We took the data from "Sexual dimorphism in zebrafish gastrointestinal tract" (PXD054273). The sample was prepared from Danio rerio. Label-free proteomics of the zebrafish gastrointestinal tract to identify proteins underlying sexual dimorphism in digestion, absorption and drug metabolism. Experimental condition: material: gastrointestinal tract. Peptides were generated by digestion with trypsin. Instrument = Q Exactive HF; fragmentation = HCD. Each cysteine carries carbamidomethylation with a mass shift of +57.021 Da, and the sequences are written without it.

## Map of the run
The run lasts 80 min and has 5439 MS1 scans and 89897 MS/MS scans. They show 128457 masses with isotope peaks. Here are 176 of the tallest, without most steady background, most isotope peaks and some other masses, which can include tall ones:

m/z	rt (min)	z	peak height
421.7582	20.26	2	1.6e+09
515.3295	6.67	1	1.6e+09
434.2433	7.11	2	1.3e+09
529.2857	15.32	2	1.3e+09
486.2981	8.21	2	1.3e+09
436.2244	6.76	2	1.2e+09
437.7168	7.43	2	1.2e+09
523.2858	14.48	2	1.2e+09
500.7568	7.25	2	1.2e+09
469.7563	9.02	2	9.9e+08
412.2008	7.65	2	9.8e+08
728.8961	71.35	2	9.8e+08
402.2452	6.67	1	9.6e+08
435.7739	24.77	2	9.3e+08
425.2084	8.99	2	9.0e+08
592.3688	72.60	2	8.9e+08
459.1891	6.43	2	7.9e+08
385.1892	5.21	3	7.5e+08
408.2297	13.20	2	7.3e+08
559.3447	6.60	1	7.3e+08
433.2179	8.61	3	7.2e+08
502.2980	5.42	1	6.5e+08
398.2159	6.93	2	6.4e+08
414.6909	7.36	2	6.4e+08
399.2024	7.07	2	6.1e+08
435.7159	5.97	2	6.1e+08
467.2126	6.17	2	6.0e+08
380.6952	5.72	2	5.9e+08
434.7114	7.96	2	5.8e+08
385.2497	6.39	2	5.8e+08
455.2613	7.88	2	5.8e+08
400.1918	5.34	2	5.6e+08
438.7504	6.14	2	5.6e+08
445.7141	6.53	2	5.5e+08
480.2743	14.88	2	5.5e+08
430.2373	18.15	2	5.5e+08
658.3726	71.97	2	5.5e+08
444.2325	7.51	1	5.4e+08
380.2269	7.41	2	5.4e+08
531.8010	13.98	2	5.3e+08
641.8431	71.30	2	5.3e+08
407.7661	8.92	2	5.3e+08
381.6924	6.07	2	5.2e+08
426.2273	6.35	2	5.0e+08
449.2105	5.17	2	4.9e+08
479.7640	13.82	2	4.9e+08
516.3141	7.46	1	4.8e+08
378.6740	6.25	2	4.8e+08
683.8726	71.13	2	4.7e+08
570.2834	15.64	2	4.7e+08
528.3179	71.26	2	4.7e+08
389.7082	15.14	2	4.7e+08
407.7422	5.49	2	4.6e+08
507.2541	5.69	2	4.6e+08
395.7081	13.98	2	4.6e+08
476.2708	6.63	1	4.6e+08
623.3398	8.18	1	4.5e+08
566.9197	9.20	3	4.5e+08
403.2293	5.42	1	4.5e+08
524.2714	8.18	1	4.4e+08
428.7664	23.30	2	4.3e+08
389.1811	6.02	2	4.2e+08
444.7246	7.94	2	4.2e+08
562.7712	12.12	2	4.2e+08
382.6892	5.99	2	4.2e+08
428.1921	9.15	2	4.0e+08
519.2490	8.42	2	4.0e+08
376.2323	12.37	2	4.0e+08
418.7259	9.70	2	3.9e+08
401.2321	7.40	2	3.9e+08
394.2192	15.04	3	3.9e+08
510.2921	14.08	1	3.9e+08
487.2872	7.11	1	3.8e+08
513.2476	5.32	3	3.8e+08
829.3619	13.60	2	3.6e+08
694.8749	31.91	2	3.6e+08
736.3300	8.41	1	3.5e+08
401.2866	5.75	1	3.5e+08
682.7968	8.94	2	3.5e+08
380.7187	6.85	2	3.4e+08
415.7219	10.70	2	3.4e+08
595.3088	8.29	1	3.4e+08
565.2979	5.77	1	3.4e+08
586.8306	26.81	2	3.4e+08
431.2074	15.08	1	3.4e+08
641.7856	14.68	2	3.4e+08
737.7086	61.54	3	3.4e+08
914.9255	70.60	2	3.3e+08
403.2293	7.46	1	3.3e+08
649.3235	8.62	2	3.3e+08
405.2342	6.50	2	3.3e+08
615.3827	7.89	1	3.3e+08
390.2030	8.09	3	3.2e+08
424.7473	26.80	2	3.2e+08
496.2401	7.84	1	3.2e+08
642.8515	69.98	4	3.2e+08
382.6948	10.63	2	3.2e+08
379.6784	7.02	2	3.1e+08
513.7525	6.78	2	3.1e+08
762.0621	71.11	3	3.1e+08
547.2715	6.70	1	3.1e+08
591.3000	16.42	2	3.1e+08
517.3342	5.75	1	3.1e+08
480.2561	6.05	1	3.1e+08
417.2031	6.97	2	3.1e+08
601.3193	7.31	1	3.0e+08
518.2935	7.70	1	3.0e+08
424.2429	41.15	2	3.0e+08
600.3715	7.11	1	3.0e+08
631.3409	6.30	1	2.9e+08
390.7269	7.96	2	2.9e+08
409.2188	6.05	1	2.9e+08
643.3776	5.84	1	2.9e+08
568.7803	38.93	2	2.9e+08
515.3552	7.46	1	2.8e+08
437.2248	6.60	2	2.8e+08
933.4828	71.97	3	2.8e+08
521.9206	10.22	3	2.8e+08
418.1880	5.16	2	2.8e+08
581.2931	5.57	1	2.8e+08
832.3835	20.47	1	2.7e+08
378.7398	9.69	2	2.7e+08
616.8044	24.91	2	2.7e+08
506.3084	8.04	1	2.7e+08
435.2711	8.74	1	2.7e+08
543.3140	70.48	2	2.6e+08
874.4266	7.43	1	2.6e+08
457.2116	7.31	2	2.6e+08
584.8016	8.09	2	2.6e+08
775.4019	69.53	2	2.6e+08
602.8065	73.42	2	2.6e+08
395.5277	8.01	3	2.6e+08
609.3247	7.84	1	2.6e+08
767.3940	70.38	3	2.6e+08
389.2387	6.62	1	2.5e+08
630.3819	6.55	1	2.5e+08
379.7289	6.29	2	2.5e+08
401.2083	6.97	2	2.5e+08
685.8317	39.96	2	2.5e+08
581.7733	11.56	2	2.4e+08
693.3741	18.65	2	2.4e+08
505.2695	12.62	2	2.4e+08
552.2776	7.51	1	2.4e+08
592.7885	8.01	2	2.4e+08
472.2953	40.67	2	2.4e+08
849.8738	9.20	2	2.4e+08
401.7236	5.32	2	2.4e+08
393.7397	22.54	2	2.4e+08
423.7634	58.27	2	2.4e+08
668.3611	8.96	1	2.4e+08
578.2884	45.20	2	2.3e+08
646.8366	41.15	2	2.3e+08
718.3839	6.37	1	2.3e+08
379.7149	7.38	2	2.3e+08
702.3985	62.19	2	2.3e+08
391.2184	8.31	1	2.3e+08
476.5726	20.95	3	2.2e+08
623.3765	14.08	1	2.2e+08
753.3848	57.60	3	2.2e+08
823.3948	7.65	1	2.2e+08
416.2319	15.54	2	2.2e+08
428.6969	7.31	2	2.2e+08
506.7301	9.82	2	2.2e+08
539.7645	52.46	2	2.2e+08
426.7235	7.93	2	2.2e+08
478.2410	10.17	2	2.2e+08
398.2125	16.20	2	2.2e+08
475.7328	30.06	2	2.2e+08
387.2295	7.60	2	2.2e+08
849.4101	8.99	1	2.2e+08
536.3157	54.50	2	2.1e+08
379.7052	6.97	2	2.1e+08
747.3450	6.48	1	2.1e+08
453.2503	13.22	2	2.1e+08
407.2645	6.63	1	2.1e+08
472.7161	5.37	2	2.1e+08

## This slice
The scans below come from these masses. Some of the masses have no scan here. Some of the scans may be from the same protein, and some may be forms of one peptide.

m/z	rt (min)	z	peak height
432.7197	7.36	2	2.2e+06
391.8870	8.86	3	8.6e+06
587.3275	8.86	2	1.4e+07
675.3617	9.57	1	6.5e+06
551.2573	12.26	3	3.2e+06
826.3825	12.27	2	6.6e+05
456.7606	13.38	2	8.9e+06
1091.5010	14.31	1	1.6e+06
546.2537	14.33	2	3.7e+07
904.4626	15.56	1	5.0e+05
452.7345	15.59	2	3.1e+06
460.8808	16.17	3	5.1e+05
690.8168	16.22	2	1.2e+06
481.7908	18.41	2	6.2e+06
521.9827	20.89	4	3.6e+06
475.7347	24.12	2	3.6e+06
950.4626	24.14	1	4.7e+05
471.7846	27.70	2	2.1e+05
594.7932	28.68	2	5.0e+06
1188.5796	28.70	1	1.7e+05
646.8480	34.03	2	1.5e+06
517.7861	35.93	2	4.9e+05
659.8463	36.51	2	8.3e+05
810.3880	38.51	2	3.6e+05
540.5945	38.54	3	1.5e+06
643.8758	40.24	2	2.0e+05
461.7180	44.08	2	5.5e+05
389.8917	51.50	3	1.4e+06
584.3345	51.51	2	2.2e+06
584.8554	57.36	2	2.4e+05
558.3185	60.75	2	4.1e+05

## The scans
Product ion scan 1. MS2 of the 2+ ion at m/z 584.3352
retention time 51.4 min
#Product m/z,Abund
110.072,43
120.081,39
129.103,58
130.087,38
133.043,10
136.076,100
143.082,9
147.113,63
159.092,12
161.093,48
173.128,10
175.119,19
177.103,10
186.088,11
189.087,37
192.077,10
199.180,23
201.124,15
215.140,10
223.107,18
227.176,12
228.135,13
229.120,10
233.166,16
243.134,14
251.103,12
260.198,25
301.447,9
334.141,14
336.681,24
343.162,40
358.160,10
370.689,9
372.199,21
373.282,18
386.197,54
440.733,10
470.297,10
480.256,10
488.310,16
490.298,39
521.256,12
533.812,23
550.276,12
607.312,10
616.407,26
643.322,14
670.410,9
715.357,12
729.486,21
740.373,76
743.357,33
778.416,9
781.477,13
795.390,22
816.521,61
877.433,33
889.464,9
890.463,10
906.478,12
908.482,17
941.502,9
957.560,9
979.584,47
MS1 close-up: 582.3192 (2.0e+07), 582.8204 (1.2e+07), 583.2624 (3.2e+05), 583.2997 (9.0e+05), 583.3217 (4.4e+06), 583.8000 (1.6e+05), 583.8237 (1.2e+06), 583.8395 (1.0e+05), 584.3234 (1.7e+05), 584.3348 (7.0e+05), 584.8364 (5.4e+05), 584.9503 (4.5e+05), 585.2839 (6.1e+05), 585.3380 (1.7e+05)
Peptide call: TSYSLKDILK
Estimated probability: 0.99
Ion assignments: 147.113 y1, 260.198 y2, 373.282 y3, 488.310 y4, 616.407 y5, 729.486 y6, 816.521 y7, 979.584 y8, 490.298 y8^2, 533.812 y9^2, 189.087 b2, 795.390 b7, 908.482 b8, 129.103 y1-H2O, 130.087 y1-NH3, 470.297 y4-H2O, 334.141 b3-H2O, 890.463 b8-H2O, 161.093 a2, 173.128 internal SL-CO, 199.180 internal IL-CO, 201.124 internal SL, 223.107 internal SY-CO, 227.176 internal IL, 229.120 internal DI, 251.103 internal SY, 136.076 imm(Y)

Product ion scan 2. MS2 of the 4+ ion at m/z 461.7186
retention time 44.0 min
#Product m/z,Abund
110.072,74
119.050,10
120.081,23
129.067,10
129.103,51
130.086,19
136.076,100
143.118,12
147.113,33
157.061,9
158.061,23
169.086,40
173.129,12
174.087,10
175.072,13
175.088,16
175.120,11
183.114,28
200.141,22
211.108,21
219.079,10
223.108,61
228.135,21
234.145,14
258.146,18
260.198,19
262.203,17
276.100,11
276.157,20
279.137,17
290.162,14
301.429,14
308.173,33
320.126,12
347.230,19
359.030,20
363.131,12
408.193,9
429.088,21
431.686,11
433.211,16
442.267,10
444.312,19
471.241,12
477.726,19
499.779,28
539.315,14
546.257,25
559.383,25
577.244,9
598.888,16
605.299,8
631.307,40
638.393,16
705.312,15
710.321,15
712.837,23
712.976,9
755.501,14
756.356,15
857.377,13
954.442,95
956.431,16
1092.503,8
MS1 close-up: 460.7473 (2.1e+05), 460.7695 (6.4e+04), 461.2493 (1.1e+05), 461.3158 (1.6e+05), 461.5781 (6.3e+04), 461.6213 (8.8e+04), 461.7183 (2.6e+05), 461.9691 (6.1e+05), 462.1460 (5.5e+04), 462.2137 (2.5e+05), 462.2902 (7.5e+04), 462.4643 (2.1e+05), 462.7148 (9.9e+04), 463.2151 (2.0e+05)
Peptide call: no confident match

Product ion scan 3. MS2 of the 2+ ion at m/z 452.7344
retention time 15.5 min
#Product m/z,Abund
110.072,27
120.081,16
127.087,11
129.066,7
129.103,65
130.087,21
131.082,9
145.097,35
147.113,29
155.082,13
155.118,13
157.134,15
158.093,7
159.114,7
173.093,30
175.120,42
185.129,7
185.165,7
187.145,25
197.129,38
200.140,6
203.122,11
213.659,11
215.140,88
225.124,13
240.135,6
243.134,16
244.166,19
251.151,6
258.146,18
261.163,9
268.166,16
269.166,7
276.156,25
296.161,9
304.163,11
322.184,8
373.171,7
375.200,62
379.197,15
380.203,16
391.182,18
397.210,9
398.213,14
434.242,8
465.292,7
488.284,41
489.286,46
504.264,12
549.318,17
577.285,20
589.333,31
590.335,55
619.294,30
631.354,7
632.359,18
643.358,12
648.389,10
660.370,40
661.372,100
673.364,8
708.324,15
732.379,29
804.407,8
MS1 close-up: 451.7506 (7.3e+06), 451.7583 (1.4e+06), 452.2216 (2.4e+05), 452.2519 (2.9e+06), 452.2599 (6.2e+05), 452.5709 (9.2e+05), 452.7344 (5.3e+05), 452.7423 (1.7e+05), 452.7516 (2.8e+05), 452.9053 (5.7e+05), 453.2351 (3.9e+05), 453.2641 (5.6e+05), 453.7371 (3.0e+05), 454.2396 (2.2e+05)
Peptide call: ATLDIDEK
Estimated probability: 0.99
Ion assignments: 147.113 y1, 276.156 y2, 391.182 y3, 504.264 y4, 619.294 y5, 732.379 y6, 173.093 b2, 129.103 y1-H2O, 130.087 y1-NH3, 258.146 y2-H2O, 373.171 y3-H2O, 155.082 b2-H2O, 268.166 b3-H2O, 145.097 a2

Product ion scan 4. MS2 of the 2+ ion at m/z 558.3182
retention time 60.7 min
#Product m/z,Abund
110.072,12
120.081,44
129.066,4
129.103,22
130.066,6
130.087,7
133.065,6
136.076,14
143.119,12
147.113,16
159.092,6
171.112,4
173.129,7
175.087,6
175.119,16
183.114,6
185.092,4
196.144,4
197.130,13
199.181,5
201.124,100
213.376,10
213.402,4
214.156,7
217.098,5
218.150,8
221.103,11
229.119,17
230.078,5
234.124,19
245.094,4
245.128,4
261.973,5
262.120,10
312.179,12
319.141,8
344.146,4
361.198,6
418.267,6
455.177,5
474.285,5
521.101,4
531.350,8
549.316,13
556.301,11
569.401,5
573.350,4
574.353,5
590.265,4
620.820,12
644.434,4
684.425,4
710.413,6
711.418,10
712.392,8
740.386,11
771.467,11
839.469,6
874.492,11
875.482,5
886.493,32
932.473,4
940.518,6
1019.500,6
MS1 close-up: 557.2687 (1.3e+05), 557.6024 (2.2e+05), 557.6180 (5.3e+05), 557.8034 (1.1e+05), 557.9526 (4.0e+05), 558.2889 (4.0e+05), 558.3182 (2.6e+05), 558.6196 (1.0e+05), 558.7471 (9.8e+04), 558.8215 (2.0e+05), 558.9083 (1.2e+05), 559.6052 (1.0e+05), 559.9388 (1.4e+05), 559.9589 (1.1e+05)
Peptide call: QIDDILSIAK
Estimated probability: 0.99
Ion assignments: 147.113 y1, 218.150 y2, 418.267 y4, 531.350 y5, 644.434 y6, 874.492 y8, 129.103 y1-H2O, 130.087 y1-NH3, 201.124 y2-NH3, 455.177 b4-NH3, 214.156 a2, 549.316 precursor-H2O^2, 344.146 internal IDD

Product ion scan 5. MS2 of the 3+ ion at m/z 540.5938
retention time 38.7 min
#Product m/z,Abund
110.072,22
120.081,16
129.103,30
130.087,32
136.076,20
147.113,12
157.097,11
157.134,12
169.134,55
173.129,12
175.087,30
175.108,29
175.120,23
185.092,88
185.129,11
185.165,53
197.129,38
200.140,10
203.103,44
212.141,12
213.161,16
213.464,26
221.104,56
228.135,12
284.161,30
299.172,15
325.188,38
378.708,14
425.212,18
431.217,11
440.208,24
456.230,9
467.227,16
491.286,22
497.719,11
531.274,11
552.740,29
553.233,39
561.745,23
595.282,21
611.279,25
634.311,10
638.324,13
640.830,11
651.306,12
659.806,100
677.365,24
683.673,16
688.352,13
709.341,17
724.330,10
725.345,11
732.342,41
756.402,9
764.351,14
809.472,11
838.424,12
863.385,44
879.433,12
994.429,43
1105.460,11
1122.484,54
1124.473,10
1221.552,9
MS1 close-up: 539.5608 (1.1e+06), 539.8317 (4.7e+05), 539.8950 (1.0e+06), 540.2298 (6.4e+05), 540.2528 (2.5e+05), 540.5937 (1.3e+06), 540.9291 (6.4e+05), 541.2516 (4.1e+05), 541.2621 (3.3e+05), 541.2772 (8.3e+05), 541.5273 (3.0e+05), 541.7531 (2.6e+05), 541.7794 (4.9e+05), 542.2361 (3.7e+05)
Peptide call: TTVPVQMMHQYER
Estimated probability: 0.99
Ion assignments: 175.120 y1, 467.227 y3, 595.282 y4, 732.342 y5, 863.385 y6, 994.429 y7, 497.719 y7^2, 1122.484 y8, 561.745 y8^2, 1221.552 y9, 611.279 y9^2, 659.806 y10^2, 440.208 y10^3, 709.341 y11^2, 203.103 b2, 1105.460 y8-NH3, 552.740 y8-H2O^2, 553.233 y8-NH3^2, 185.092 b2-H2O, 284.161 b3-H2O, 175.108 a2, 169.134 internal VP-CO, 197.129 internal VP, 200.140 internal VQ-CO, 228.135 internal VQ, 325.188 internal PVQ, 456.230 internal PVQM, 724.330 internal PVQMMH, 110.072 imm(H), 136.076 imm(Y)

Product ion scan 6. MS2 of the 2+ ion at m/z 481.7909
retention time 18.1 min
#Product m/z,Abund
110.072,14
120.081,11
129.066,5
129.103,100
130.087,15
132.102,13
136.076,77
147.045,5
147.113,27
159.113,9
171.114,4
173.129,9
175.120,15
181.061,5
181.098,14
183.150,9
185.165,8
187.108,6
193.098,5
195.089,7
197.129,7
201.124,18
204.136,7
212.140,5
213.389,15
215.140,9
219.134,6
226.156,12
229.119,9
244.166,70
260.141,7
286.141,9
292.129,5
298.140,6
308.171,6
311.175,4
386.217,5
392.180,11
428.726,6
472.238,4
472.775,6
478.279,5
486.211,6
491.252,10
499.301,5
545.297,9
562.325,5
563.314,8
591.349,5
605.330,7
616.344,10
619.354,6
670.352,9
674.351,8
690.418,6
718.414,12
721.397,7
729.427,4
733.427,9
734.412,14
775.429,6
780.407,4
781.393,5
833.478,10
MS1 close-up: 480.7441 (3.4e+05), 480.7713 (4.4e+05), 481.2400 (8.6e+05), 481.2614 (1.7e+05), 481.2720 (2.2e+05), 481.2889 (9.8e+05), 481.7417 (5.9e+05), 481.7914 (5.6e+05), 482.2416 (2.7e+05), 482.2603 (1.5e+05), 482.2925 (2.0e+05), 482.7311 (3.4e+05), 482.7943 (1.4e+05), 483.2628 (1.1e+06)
Peptide call: KVDIYVPK isolated at M+1
Estimated probability: 0.98
Ion assignments: 147.113 y1, 244.166 y2, 734.412 y6, 833.478 y7, 619.354 b5, 718.414 b6, 129.103 y1-H2O, 130.087 y1-NH3, 226.156 y2-H2O, 591.349 a5, 690.418 a6, 472.775 precursor-NH3^2, 392.180 internal DIY, 491.252 internal VDIY, 136.076 imm(Y)

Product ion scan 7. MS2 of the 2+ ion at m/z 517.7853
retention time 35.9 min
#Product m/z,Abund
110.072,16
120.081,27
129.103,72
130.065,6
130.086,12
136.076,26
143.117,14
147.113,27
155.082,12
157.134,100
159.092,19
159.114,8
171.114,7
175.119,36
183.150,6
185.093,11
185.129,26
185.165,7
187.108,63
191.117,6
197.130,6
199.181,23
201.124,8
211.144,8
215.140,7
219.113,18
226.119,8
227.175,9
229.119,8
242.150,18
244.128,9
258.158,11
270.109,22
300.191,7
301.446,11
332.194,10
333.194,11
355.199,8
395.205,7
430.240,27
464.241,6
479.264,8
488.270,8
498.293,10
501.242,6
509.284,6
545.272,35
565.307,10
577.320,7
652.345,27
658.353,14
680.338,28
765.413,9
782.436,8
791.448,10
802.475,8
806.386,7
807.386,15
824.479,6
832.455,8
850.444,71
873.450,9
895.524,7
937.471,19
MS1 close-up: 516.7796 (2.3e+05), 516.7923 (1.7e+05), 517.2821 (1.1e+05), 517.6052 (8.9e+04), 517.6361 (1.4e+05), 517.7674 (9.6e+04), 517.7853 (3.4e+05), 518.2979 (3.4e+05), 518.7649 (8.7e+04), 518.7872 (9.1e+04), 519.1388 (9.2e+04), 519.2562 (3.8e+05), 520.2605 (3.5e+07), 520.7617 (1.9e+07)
Peptide call: AIGLSNFNAK
Estimated probability: 0.99
Ion assignments: 147.113 y1, 332.194 y3, 479.264 y4, 680.338 y6, 850.444 y8, 185.129 b2, 242.150 b3, 129.103 y1-H2O, 130.086 y1-NH3, 201.124 y2-NH3, 157.134 a2, 120.081 imm(F)

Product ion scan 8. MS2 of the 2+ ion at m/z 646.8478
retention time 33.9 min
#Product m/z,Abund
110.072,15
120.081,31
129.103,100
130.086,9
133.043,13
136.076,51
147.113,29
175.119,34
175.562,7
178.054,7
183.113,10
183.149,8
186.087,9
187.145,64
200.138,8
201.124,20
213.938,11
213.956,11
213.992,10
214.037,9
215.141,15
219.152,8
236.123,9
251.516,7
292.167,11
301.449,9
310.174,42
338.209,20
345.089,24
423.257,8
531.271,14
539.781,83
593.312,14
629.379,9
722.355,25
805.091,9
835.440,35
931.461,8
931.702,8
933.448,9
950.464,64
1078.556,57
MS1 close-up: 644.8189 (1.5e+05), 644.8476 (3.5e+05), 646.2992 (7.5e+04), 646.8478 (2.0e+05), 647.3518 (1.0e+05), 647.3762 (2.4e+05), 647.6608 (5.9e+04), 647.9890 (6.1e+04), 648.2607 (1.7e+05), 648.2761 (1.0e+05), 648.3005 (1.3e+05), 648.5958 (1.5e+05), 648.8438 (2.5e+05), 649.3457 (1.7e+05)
Peptide call: TIKDLEMTVSR
Estimated probability: 0.99
Ion assignments: 175.119 y1, 593.312 y5, 722.355 y6, 835.440 y7, 950.464 y8, 1078.556 y9, 539.781 y9^2, 215.141 b2, 933.448 y8-NH3, 531.271 y9-NH3^2, 187.145 a2, 183.113 internal TV-H2O, 201.124 internal TV

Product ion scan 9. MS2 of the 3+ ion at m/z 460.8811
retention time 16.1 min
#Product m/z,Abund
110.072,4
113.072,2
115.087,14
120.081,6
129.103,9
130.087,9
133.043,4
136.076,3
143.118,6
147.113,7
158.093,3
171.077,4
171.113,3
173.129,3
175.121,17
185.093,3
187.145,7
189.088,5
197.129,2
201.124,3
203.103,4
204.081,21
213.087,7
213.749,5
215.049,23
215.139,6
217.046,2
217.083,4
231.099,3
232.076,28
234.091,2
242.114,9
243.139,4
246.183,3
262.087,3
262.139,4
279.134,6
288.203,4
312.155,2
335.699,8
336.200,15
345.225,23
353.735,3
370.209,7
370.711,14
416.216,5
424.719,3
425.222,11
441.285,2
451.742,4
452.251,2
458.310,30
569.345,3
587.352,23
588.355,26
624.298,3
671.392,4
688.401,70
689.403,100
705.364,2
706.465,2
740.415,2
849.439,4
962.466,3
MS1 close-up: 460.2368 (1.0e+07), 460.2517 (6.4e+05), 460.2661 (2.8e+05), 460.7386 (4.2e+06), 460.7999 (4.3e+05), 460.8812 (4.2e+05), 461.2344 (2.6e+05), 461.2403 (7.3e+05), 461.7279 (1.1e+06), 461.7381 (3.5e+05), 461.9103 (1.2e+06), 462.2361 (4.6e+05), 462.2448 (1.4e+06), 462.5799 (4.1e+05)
Peptide call: TTSESTFHIDDK
Estimated probability: 0.90
Ion assignments: 147.113 y1, 262.139 y2, 189.088 y3^2, 962.466 y8, 203.103 b2, 129.103 y1-H2O, 130.087 y1-NH3, 185.093 b2-H2O, 110.072 imm(H), 120.081 imm(F)

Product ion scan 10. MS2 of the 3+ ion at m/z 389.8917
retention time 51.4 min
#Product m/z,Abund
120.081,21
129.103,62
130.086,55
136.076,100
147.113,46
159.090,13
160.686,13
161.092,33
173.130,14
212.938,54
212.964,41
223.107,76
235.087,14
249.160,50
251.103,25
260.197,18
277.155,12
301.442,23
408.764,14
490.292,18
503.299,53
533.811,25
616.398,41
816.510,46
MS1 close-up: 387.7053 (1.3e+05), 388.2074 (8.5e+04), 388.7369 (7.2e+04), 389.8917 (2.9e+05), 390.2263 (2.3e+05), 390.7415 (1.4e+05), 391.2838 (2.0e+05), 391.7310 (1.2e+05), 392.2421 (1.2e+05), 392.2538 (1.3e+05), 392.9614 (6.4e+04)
Same neutral mass as scan 1, at another charge and at about the same time. Recurring here: that scan's y1, y2, y5, y7, y8^2 and y9^2.
Peptide call: TSYSLKDILK
Estimated probability: 0.99
Ion assignments: 147.113 y1, 260.197 y2, 616.398 y5, 816.510 y7, 408.764 y7^2, 490.292 y8^2, 533.811 y9^2, 129.103 y1-H2O, 130.086 y1-NH3, 161.092 a2, 223.107 internal SY-CO, 251.103 internal SY, 136.076 imm(Y)

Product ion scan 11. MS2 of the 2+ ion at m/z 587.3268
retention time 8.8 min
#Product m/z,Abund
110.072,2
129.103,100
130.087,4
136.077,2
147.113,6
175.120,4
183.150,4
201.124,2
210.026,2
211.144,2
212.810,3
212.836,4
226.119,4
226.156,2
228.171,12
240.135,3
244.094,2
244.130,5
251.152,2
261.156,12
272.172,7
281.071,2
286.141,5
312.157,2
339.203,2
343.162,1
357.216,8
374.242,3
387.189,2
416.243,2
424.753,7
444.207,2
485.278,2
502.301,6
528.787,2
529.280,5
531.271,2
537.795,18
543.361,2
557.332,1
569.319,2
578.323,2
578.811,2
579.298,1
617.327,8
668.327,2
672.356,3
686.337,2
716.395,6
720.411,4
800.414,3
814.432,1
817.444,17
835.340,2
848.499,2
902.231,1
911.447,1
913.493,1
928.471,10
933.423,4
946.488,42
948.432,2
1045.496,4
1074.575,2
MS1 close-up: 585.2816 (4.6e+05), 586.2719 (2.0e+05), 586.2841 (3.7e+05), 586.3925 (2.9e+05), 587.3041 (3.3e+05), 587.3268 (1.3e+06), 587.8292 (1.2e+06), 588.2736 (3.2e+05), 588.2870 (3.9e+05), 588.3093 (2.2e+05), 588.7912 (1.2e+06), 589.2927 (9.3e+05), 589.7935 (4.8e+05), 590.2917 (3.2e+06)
Peptide call: VKETVDQINK
Estimated probability: 0.99
Ion assignments: 147.113 y1, 261.156 y2, 374.242 y3, 502.301 y4, 617.327 y5, 716.395 y6, 817.444 y7, 946.488 y8, 1074.575 y9, 537.795 y9^2, 228.171 b2, 357.216 b3, 557.332 b5, 672.356 b6, 800.414 b7, 129.103 y1-H2O, 130.087 y1-NH3, 244.130 y2-NH3, 485.278 y4-NH3, 928.471 y8-H2O, 528.787 y9-H2O^2, 529.280 y9-NH3^2, 211.144 b2-NH3, 339.203 b3-H2O, 578.323 precursor-H2O^2, 578.811 precursor-NH3^2, 201.124 internal TV, 244.094 internal DQ, 343.162 internal VDQ, 444.207 internal TVDQ

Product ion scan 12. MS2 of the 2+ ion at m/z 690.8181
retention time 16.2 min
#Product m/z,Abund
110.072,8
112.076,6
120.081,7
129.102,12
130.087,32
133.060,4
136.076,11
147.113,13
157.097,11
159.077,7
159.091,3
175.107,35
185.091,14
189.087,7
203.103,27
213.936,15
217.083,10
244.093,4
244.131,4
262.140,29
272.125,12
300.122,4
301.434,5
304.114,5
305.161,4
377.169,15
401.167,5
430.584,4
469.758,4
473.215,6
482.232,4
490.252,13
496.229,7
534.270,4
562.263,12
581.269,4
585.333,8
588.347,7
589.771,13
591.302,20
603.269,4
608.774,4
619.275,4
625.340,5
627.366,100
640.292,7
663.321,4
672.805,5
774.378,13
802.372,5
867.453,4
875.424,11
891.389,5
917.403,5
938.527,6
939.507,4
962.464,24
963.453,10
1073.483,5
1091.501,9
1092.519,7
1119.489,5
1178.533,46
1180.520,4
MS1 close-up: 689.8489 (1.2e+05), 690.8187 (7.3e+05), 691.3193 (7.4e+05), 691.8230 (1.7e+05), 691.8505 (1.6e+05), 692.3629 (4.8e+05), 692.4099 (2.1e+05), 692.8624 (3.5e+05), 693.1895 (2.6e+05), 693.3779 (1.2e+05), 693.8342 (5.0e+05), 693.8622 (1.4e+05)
The same neutral mass as scan 9, in a different charge state and at about the same time. Shared peaks include scan 9's b2, y1, y2 and y8.
Peptide call: TTSESTFHIDDK
Estimated probability: 0.99
Ion assignments: 147.113 y1, 262.140 y2, 377.169 y3, 490.252 y4, 774.378 y6, 875.424 y7, 962.464 y8, 1091.501 y9, 1178.533 y10, 589.771 y10^2, 640.292 y11^2, 203.103 b2, 891.389 b8, 1119.489 b10, 129.102 y1-H2O, 130.087 y1-NH3, 244.131 y2-H2O, 1073.483 y9-H2O, 185.091 b2-H2O, 272.125 b3-H2O, 401.167 b4-H2O, 175.107 a2, 189.087 internal TS, 217.083 internal SE, 304.114 internal SES, 473.215 internal STFH, 110.072 imm(H), 120.081 imm(F)

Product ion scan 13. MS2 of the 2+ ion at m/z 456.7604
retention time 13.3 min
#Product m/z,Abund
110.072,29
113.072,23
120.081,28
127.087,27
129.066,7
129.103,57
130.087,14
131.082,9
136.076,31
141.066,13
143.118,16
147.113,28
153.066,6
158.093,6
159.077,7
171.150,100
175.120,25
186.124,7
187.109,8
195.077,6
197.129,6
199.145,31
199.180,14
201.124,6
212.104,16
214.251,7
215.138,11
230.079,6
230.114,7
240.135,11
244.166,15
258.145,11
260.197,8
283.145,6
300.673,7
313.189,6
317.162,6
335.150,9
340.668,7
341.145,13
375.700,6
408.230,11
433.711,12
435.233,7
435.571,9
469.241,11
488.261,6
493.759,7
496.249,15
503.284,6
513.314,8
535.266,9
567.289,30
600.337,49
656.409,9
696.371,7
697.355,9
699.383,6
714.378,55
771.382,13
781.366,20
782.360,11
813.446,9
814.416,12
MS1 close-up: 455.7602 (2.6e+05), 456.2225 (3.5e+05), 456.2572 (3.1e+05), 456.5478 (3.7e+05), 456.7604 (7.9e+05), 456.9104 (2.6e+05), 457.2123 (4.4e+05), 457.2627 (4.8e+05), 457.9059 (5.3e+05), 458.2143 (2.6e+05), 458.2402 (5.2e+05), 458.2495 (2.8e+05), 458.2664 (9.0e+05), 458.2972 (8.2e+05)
Peptide call: VVNPNEKL
Estimated probability: 0.99
Ion assignments: 260.197 y2, 503.284 y4, 600.337 y5, 300.673 y5^2, 714.378 y6, 813.446 y7, 199.145 b2, 313.189 b3, 696.371 y6-H2O, 697.355 y6-NH3, 171.150 a2, 341.145 internal PNE, 469.241 internal PNEK

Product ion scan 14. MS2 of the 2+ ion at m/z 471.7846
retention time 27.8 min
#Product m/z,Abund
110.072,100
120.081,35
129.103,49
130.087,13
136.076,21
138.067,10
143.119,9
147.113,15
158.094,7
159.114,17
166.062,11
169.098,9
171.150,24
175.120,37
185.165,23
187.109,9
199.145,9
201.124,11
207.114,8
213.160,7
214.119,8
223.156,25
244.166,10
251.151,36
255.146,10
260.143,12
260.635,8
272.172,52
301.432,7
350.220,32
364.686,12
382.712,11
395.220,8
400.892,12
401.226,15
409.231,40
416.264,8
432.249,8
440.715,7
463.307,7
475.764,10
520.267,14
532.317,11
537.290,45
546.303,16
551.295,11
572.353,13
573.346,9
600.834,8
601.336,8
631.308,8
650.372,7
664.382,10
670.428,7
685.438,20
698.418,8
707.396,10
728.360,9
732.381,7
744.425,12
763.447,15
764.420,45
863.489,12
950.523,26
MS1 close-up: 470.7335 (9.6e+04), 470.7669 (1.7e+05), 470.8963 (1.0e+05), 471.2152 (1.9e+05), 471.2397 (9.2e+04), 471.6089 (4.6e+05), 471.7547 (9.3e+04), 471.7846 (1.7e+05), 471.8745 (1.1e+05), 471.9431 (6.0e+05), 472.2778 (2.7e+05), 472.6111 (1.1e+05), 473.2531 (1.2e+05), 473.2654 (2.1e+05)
Peptide call: no confident match

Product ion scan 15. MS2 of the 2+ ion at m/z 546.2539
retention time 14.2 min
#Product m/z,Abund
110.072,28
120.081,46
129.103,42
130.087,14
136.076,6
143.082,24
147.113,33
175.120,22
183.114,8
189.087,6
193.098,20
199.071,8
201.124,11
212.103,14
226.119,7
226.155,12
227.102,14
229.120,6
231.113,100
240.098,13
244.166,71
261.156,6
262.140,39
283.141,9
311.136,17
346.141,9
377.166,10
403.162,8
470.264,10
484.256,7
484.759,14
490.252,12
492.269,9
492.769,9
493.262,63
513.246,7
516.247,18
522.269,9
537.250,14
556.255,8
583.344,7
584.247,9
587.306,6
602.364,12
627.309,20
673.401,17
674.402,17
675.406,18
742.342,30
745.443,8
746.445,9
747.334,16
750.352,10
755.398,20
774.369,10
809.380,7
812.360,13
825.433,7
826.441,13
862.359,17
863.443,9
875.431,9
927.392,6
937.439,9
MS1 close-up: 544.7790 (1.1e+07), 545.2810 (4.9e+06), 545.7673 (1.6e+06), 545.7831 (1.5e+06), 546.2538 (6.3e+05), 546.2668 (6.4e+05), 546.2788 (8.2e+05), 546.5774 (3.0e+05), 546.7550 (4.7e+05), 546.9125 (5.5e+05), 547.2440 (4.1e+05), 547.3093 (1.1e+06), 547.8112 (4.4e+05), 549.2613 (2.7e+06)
Compared with scan 12, the neutral mass is about 289.13 Da lighter. Recurring here: scan 12's y1, y2, y3, y4, y6 and y7.
Peptide call: ESTFHIDDK
Estimated probability: 0.99
Ion assignments: 147.113 y1, 262.140 y2, 377.166 y3, 490.252 y4, 627.309 y5, 774.369 y6, 875.431 y7, 129.103 y1-H2O, 130.087 y1-NH3, 199.071 b2-H2O, 584.247 b5-H2O, 812.360 b7-H2O, 927.392 b8-H2O, 189.087 a2, 537.250 precursor-H2O^2, 513.246 internal FHID, 110.072 imm(H), 120.081 imm(F)

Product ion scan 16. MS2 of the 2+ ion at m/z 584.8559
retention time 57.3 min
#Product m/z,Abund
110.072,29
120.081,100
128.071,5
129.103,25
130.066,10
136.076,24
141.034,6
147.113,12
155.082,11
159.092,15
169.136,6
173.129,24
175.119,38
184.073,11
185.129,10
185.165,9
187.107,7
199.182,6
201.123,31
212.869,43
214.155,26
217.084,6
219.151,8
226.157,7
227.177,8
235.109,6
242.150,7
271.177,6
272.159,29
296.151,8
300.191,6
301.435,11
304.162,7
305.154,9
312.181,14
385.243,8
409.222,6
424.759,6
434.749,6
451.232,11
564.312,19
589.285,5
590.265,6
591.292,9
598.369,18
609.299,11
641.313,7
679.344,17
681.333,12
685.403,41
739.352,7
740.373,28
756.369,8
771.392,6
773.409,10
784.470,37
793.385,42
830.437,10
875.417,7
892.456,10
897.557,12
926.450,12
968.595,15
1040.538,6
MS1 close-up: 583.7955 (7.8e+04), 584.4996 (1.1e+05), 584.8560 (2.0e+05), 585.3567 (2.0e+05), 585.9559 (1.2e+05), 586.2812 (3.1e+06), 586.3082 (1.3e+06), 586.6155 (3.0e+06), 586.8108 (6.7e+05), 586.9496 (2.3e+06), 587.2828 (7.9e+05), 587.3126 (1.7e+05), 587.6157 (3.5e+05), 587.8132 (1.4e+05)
Peptide call: SLALVSPVNIR
Estimated probability: 0.99
Ion assignments: 175.119 y1, 598.369 y5, 685.403 y6, 784.470 y7, 897.557 y8, 968.595 y9, 201.123 b2, 272.159 b3, 385.243 b4, 271.177 y2-NH3, 173.129 a2, 300.191 internal LVS

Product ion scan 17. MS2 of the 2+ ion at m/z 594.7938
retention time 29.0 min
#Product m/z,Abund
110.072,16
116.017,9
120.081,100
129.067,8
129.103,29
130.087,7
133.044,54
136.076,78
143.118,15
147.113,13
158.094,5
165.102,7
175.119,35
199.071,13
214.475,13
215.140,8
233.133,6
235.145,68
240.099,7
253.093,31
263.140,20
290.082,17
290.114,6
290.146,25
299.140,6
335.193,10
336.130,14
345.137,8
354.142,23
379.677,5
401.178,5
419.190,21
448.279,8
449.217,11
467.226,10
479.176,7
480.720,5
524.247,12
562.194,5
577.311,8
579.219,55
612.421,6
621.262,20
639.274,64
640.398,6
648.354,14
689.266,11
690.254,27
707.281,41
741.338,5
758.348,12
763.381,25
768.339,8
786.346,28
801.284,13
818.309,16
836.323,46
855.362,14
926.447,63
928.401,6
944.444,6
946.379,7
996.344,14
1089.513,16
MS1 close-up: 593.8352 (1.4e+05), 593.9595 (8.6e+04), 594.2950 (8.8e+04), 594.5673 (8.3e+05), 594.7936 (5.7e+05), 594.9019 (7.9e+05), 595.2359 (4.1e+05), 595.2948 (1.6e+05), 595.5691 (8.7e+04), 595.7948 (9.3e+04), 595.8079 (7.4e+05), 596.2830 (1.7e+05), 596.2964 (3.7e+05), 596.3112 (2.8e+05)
Peptide call: VYYDAELSTK
Estimated probability: 0.99
Ion assignments: 147.113 y1, 335.193 y3, 448.279 y4, 577.311 y5, 648.354 y6, 763.381 y7, 926.447 y8, 1089.513 y9, 263.140 b2, 129.103 y1-H2O, 130.087 y1-NH3, 235.145 a2, 479.176 internal YDAE, 136.076 imm(Y)

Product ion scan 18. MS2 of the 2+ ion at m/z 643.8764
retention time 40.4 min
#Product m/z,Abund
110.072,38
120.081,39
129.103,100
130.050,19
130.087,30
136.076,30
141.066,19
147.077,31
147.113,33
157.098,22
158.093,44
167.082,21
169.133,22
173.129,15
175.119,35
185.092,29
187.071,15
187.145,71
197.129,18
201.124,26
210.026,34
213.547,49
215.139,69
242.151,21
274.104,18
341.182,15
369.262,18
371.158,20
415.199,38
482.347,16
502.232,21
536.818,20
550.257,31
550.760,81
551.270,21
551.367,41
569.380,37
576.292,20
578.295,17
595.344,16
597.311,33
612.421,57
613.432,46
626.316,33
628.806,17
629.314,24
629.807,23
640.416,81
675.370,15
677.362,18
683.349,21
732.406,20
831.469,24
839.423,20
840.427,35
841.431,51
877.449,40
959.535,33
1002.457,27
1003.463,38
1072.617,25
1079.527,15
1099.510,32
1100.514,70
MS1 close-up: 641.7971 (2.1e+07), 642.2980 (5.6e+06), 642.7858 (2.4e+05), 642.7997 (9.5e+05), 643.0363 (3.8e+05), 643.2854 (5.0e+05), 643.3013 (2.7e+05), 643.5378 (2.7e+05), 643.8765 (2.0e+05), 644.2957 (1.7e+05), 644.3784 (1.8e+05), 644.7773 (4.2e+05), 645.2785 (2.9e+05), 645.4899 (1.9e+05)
Peptide call: TLIQVHYLTAK
Estimated probability: 0.99
Ion assignments: 147.113 y1, 595.344 y5, 732.406 y6, 831.469 y7, 959.535 y8, 1072.617 y9, 536.818 y9^2, 215.139 b2, 129.103 y1-H2O, 130.087 y1-NH3, 201.124 y2-NH3, 197.129 b2-H2O, 187.145 a2, 110.072 imm(H), 136.076 imm(Y)

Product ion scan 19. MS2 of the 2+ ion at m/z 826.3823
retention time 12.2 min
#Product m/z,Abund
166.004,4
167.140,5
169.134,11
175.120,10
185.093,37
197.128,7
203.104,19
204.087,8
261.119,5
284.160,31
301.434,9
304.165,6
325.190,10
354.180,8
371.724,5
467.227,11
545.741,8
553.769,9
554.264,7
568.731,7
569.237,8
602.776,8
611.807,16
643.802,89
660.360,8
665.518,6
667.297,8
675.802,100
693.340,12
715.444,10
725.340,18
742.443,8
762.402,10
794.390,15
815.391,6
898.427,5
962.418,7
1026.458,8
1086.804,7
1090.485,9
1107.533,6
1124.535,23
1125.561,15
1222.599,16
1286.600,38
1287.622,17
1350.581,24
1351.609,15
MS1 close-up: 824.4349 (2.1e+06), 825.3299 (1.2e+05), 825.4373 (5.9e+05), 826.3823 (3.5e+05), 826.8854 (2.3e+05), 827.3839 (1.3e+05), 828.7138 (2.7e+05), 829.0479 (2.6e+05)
Compared with scan 5, the neutral mass is about 31.99 Da heavier. The peaks in common include scan 5's b2, y1 and y3. Moved by the same mass, divided by the ion's charge: scan 5's y10^2 to 675.802, y11^2 to 725.340.
Peptide call: TTVPVQM[Oxidation]M[Oxidation]HQYER
Estimated probability: 0.90
Ion assignments: 175.120 y1, 304.165 y2, 467.227 y3, 1350.581 y10, 675.802 y10^2, 725.340 y11^2, 203.104 b2, 815.391 y6-CH4SO, 962.418 y7-CH4SO, 1090.485 y8-CH4SO, 568.731 y8-H2O^2, 569.237 y8-NH3^2, 1286.600 y10-CH4SO, 643.802 y10-CH4SO^2, 667.297 y10-NH3^2, 693.340 y11-CH4SO^2, 185.093 b2-H2O, 284.160 b3-H2O, 794.390 precursor-CH4SO^2, 325.190 internal PVQ

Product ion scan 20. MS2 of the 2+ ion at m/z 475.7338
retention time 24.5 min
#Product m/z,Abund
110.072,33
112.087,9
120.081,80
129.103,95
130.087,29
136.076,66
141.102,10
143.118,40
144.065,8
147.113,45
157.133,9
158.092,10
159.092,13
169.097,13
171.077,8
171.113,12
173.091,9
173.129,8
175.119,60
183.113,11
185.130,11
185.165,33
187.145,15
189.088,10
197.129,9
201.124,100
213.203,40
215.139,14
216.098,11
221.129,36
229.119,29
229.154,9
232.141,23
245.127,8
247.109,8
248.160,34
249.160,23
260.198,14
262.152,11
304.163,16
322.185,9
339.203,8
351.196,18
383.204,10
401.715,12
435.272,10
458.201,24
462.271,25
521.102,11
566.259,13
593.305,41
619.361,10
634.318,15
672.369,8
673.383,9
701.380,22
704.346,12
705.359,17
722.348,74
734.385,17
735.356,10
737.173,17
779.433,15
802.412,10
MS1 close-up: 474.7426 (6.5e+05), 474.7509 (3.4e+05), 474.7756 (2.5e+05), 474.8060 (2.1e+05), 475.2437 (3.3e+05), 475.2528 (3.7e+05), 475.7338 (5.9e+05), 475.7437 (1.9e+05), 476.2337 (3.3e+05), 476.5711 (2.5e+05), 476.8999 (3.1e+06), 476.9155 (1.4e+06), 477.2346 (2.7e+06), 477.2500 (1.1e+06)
Relative to scan 8, this peptide measures about 342.23 Da lighter. The peaks in common include that scan's y1, y5 and y6.
Peptide call: DLEMTVSR
Estimated probability: 0.98
Ion assignments: 175.119 y1, 262.152 y2, 462.271 y4, 593.305 y5, 722.348 y6, 229.119 b2, 158.092 y1-NH3, 245.127 y2-NH3, 704.346 y6-H2O, 201.124 a2, 112.087 imm(R-NH3)

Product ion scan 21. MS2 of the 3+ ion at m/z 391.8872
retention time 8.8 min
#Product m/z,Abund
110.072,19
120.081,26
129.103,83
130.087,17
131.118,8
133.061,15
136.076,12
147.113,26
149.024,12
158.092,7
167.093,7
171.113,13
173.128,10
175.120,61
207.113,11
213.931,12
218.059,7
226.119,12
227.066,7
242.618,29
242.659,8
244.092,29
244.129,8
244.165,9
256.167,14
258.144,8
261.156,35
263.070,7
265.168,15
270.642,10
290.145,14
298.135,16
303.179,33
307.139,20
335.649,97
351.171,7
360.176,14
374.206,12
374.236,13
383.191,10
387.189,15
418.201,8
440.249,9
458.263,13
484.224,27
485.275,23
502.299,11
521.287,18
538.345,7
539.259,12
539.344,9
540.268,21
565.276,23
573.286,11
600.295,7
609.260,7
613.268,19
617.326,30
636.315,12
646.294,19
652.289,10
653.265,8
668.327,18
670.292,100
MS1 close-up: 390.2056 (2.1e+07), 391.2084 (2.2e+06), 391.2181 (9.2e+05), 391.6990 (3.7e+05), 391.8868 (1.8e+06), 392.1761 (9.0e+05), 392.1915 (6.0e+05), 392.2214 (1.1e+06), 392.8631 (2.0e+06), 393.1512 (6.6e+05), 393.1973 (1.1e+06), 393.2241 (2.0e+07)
The same neutral mass as scan 11, at another charge and at about the same time. Shared peaks include that scan's y1, y2, y4 and y5.
Peptide call: VKETVDQINK
Estimated probability: 0.99
Ion assignments: 147.113 y1, 261.156 y2, 502.299 y4, 617.326 y5, 458.263 b4, 129.103 y1-H2O, 130.087 y1-NH3, 244.129 y2-NH3, 485.275 y4-NH3, 600.295 y5-NH3, 440.249 b4-H2O

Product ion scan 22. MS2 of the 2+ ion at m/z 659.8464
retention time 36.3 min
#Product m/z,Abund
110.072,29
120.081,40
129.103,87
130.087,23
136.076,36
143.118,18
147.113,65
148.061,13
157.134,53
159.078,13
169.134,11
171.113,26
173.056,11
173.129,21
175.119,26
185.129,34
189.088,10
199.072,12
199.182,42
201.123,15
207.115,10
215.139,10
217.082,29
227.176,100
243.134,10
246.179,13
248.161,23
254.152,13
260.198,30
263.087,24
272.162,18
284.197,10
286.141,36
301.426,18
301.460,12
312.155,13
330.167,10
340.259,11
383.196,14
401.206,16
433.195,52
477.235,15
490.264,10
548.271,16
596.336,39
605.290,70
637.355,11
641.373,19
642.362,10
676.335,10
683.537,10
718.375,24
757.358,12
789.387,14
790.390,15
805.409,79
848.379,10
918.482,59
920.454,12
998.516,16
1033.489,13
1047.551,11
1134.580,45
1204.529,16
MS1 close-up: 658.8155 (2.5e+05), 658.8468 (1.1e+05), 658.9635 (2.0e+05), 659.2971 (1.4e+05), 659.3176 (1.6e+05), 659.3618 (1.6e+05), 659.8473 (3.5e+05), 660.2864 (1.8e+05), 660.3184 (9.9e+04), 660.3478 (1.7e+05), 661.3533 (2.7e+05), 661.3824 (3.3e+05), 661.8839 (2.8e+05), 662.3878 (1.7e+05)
Peptide call: ALSELSLGAGGDTK
Estimated probability: 0.99
Ion assignments: 147.113 y1, 248.161 y2, 477.235 y5, 548.271 y6, 605.290 y7, 718.375 y8, 805.409 y9, 918.482 y10, 1047.551 y11, 1134.580 y12, 185.129 b2, 272.162 b3, 401.206 b4, 129.103 y1-H2O, 130.087 y1-NH3, 254.152 b3-H2O, 383.196 b4-H2O, 157.134 a2, 312.155 internal LSE-H2O, 330.167 internal LSE

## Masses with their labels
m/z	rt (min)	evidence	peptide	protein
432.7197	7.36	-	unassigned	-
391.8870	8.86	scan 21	VKETVDQINK	Thyroxine-binding globulin (A0AB40EBQ7)
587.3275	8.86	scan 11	VKETVDQINK	Thyroxine-binding globulin (A0AB40EBQ7)
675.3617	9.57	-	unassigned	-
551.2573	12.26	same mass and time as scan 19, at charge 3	TTVPVQM[Oxidation]M[Oxidation]HQYER	Thyroxine-binding globulin (A0AB40EBQ7)
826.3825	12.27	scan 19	TTVPVQM[Oxidation]M[Oxidation]HQYER	Thyroxine-binding globulin (A0AB40EBQ7)
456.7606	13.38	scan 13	VVNPNEKL	Thyroxine-binding globulin (A0AB40EBQ7)
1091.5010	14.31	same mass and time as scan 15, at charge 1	ESTFHIDDK	Thyroxine-binding globulin (A0AB40EBQ7)
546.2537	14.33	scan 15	ESTFHIDDK	Thyroxine-binding globulin (A0AB40EBQ7)
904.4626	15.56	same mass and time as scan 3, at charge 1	ATLDIDEK	Thyroxine-binding globulin (A0AB40EBQ7)
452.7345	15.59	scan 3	ATLDIDEK	Thyroxine-binding globulin (A0AB40EBQ7)
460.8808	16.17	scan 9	TTSESTFHIDDK	Thyroxine-binding globulin (A0AB40EBQ7)
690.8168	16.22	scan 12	TTSESTFHIDDK	Thyroxine-binding globulin (A0AB40EBQ7)
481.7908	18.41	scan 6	KVDIYVPK isolated at M+1	Thyroxine-binding globulin (A0AB40EBQ7)
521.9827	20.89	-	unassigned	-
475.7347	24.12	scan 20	DLEMTVSR	Thyroxine-binding globulin (A0AB40EBQ7)
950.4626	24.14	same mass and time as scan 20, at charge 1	DLEMTVSR	Thyroxine-binding globulin (A0AB40EBQ7)
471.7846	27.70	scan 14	unassigned	-
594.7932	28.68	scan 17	VYYDAELSTK	Thyroxine-binding globulin (A0AB40EBQ7)
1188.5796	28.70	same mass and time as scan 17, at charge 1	VYYDAELSTK	Thyroxine-binding globulin (A0AB40EBQ7)
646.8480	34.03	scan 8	TIKDLEMTVSR	Thyroxine-binding globulin (A0AB40EBQ7)
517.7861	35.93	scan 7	AIGLSNFNAK	akr1a1a
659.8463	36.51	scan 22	ALSELSLGAGGDTK	Thyroxine-binding globulin (A0AB40EBQ7)
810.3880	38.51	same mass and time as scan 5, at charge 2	TTVPVQMMHQYER	Thyroxine-binding globulin (A0AB40EBQ7)
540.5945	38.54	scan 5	TTVPVQMMHQYER	Thyroxine-binding globulin (A0AB40EBQ7)
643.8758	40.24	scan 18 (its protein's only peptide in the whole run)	TLIQVHYLTAK	s1pr2 (rests on one peptide)
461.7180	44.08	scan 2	unassigned	-
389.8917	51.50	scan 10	TSYSLKDILK	Thyroxine-binding globulin (A0AB40EBQ7)
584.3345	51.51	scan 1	TSYSLKDILK	Thyroxine-binding globulin (A0AB40EBQ7)
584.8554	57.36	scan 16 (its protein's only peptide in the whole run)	SLALVSPVNIR	ap1g2 (rests on one peptide)
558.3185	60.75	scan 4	QIDDILSIAK	akr1a1a

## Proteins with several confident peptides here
- Scans 1, 3, 5, 6, 8, 9, 10, 11, 12, 13, 15, 17, 19, 20, 21 and 22: 12 peptides of Thyroxine-binding globulin (zgc:174259, A0AB40EBQ7). These scans cover residues 72-85, 160-169, 212-236, 239-248, 273-283, 297-304, 309-318, 349-356 and 403-410 of its 410 residues.
- Scans 4 and 7: 2 peptides of Aldo-keto reductase family 1 member A1-A (akr1a1a, Q6AZW2). These scans cover residues 157-176 of its 324 residues.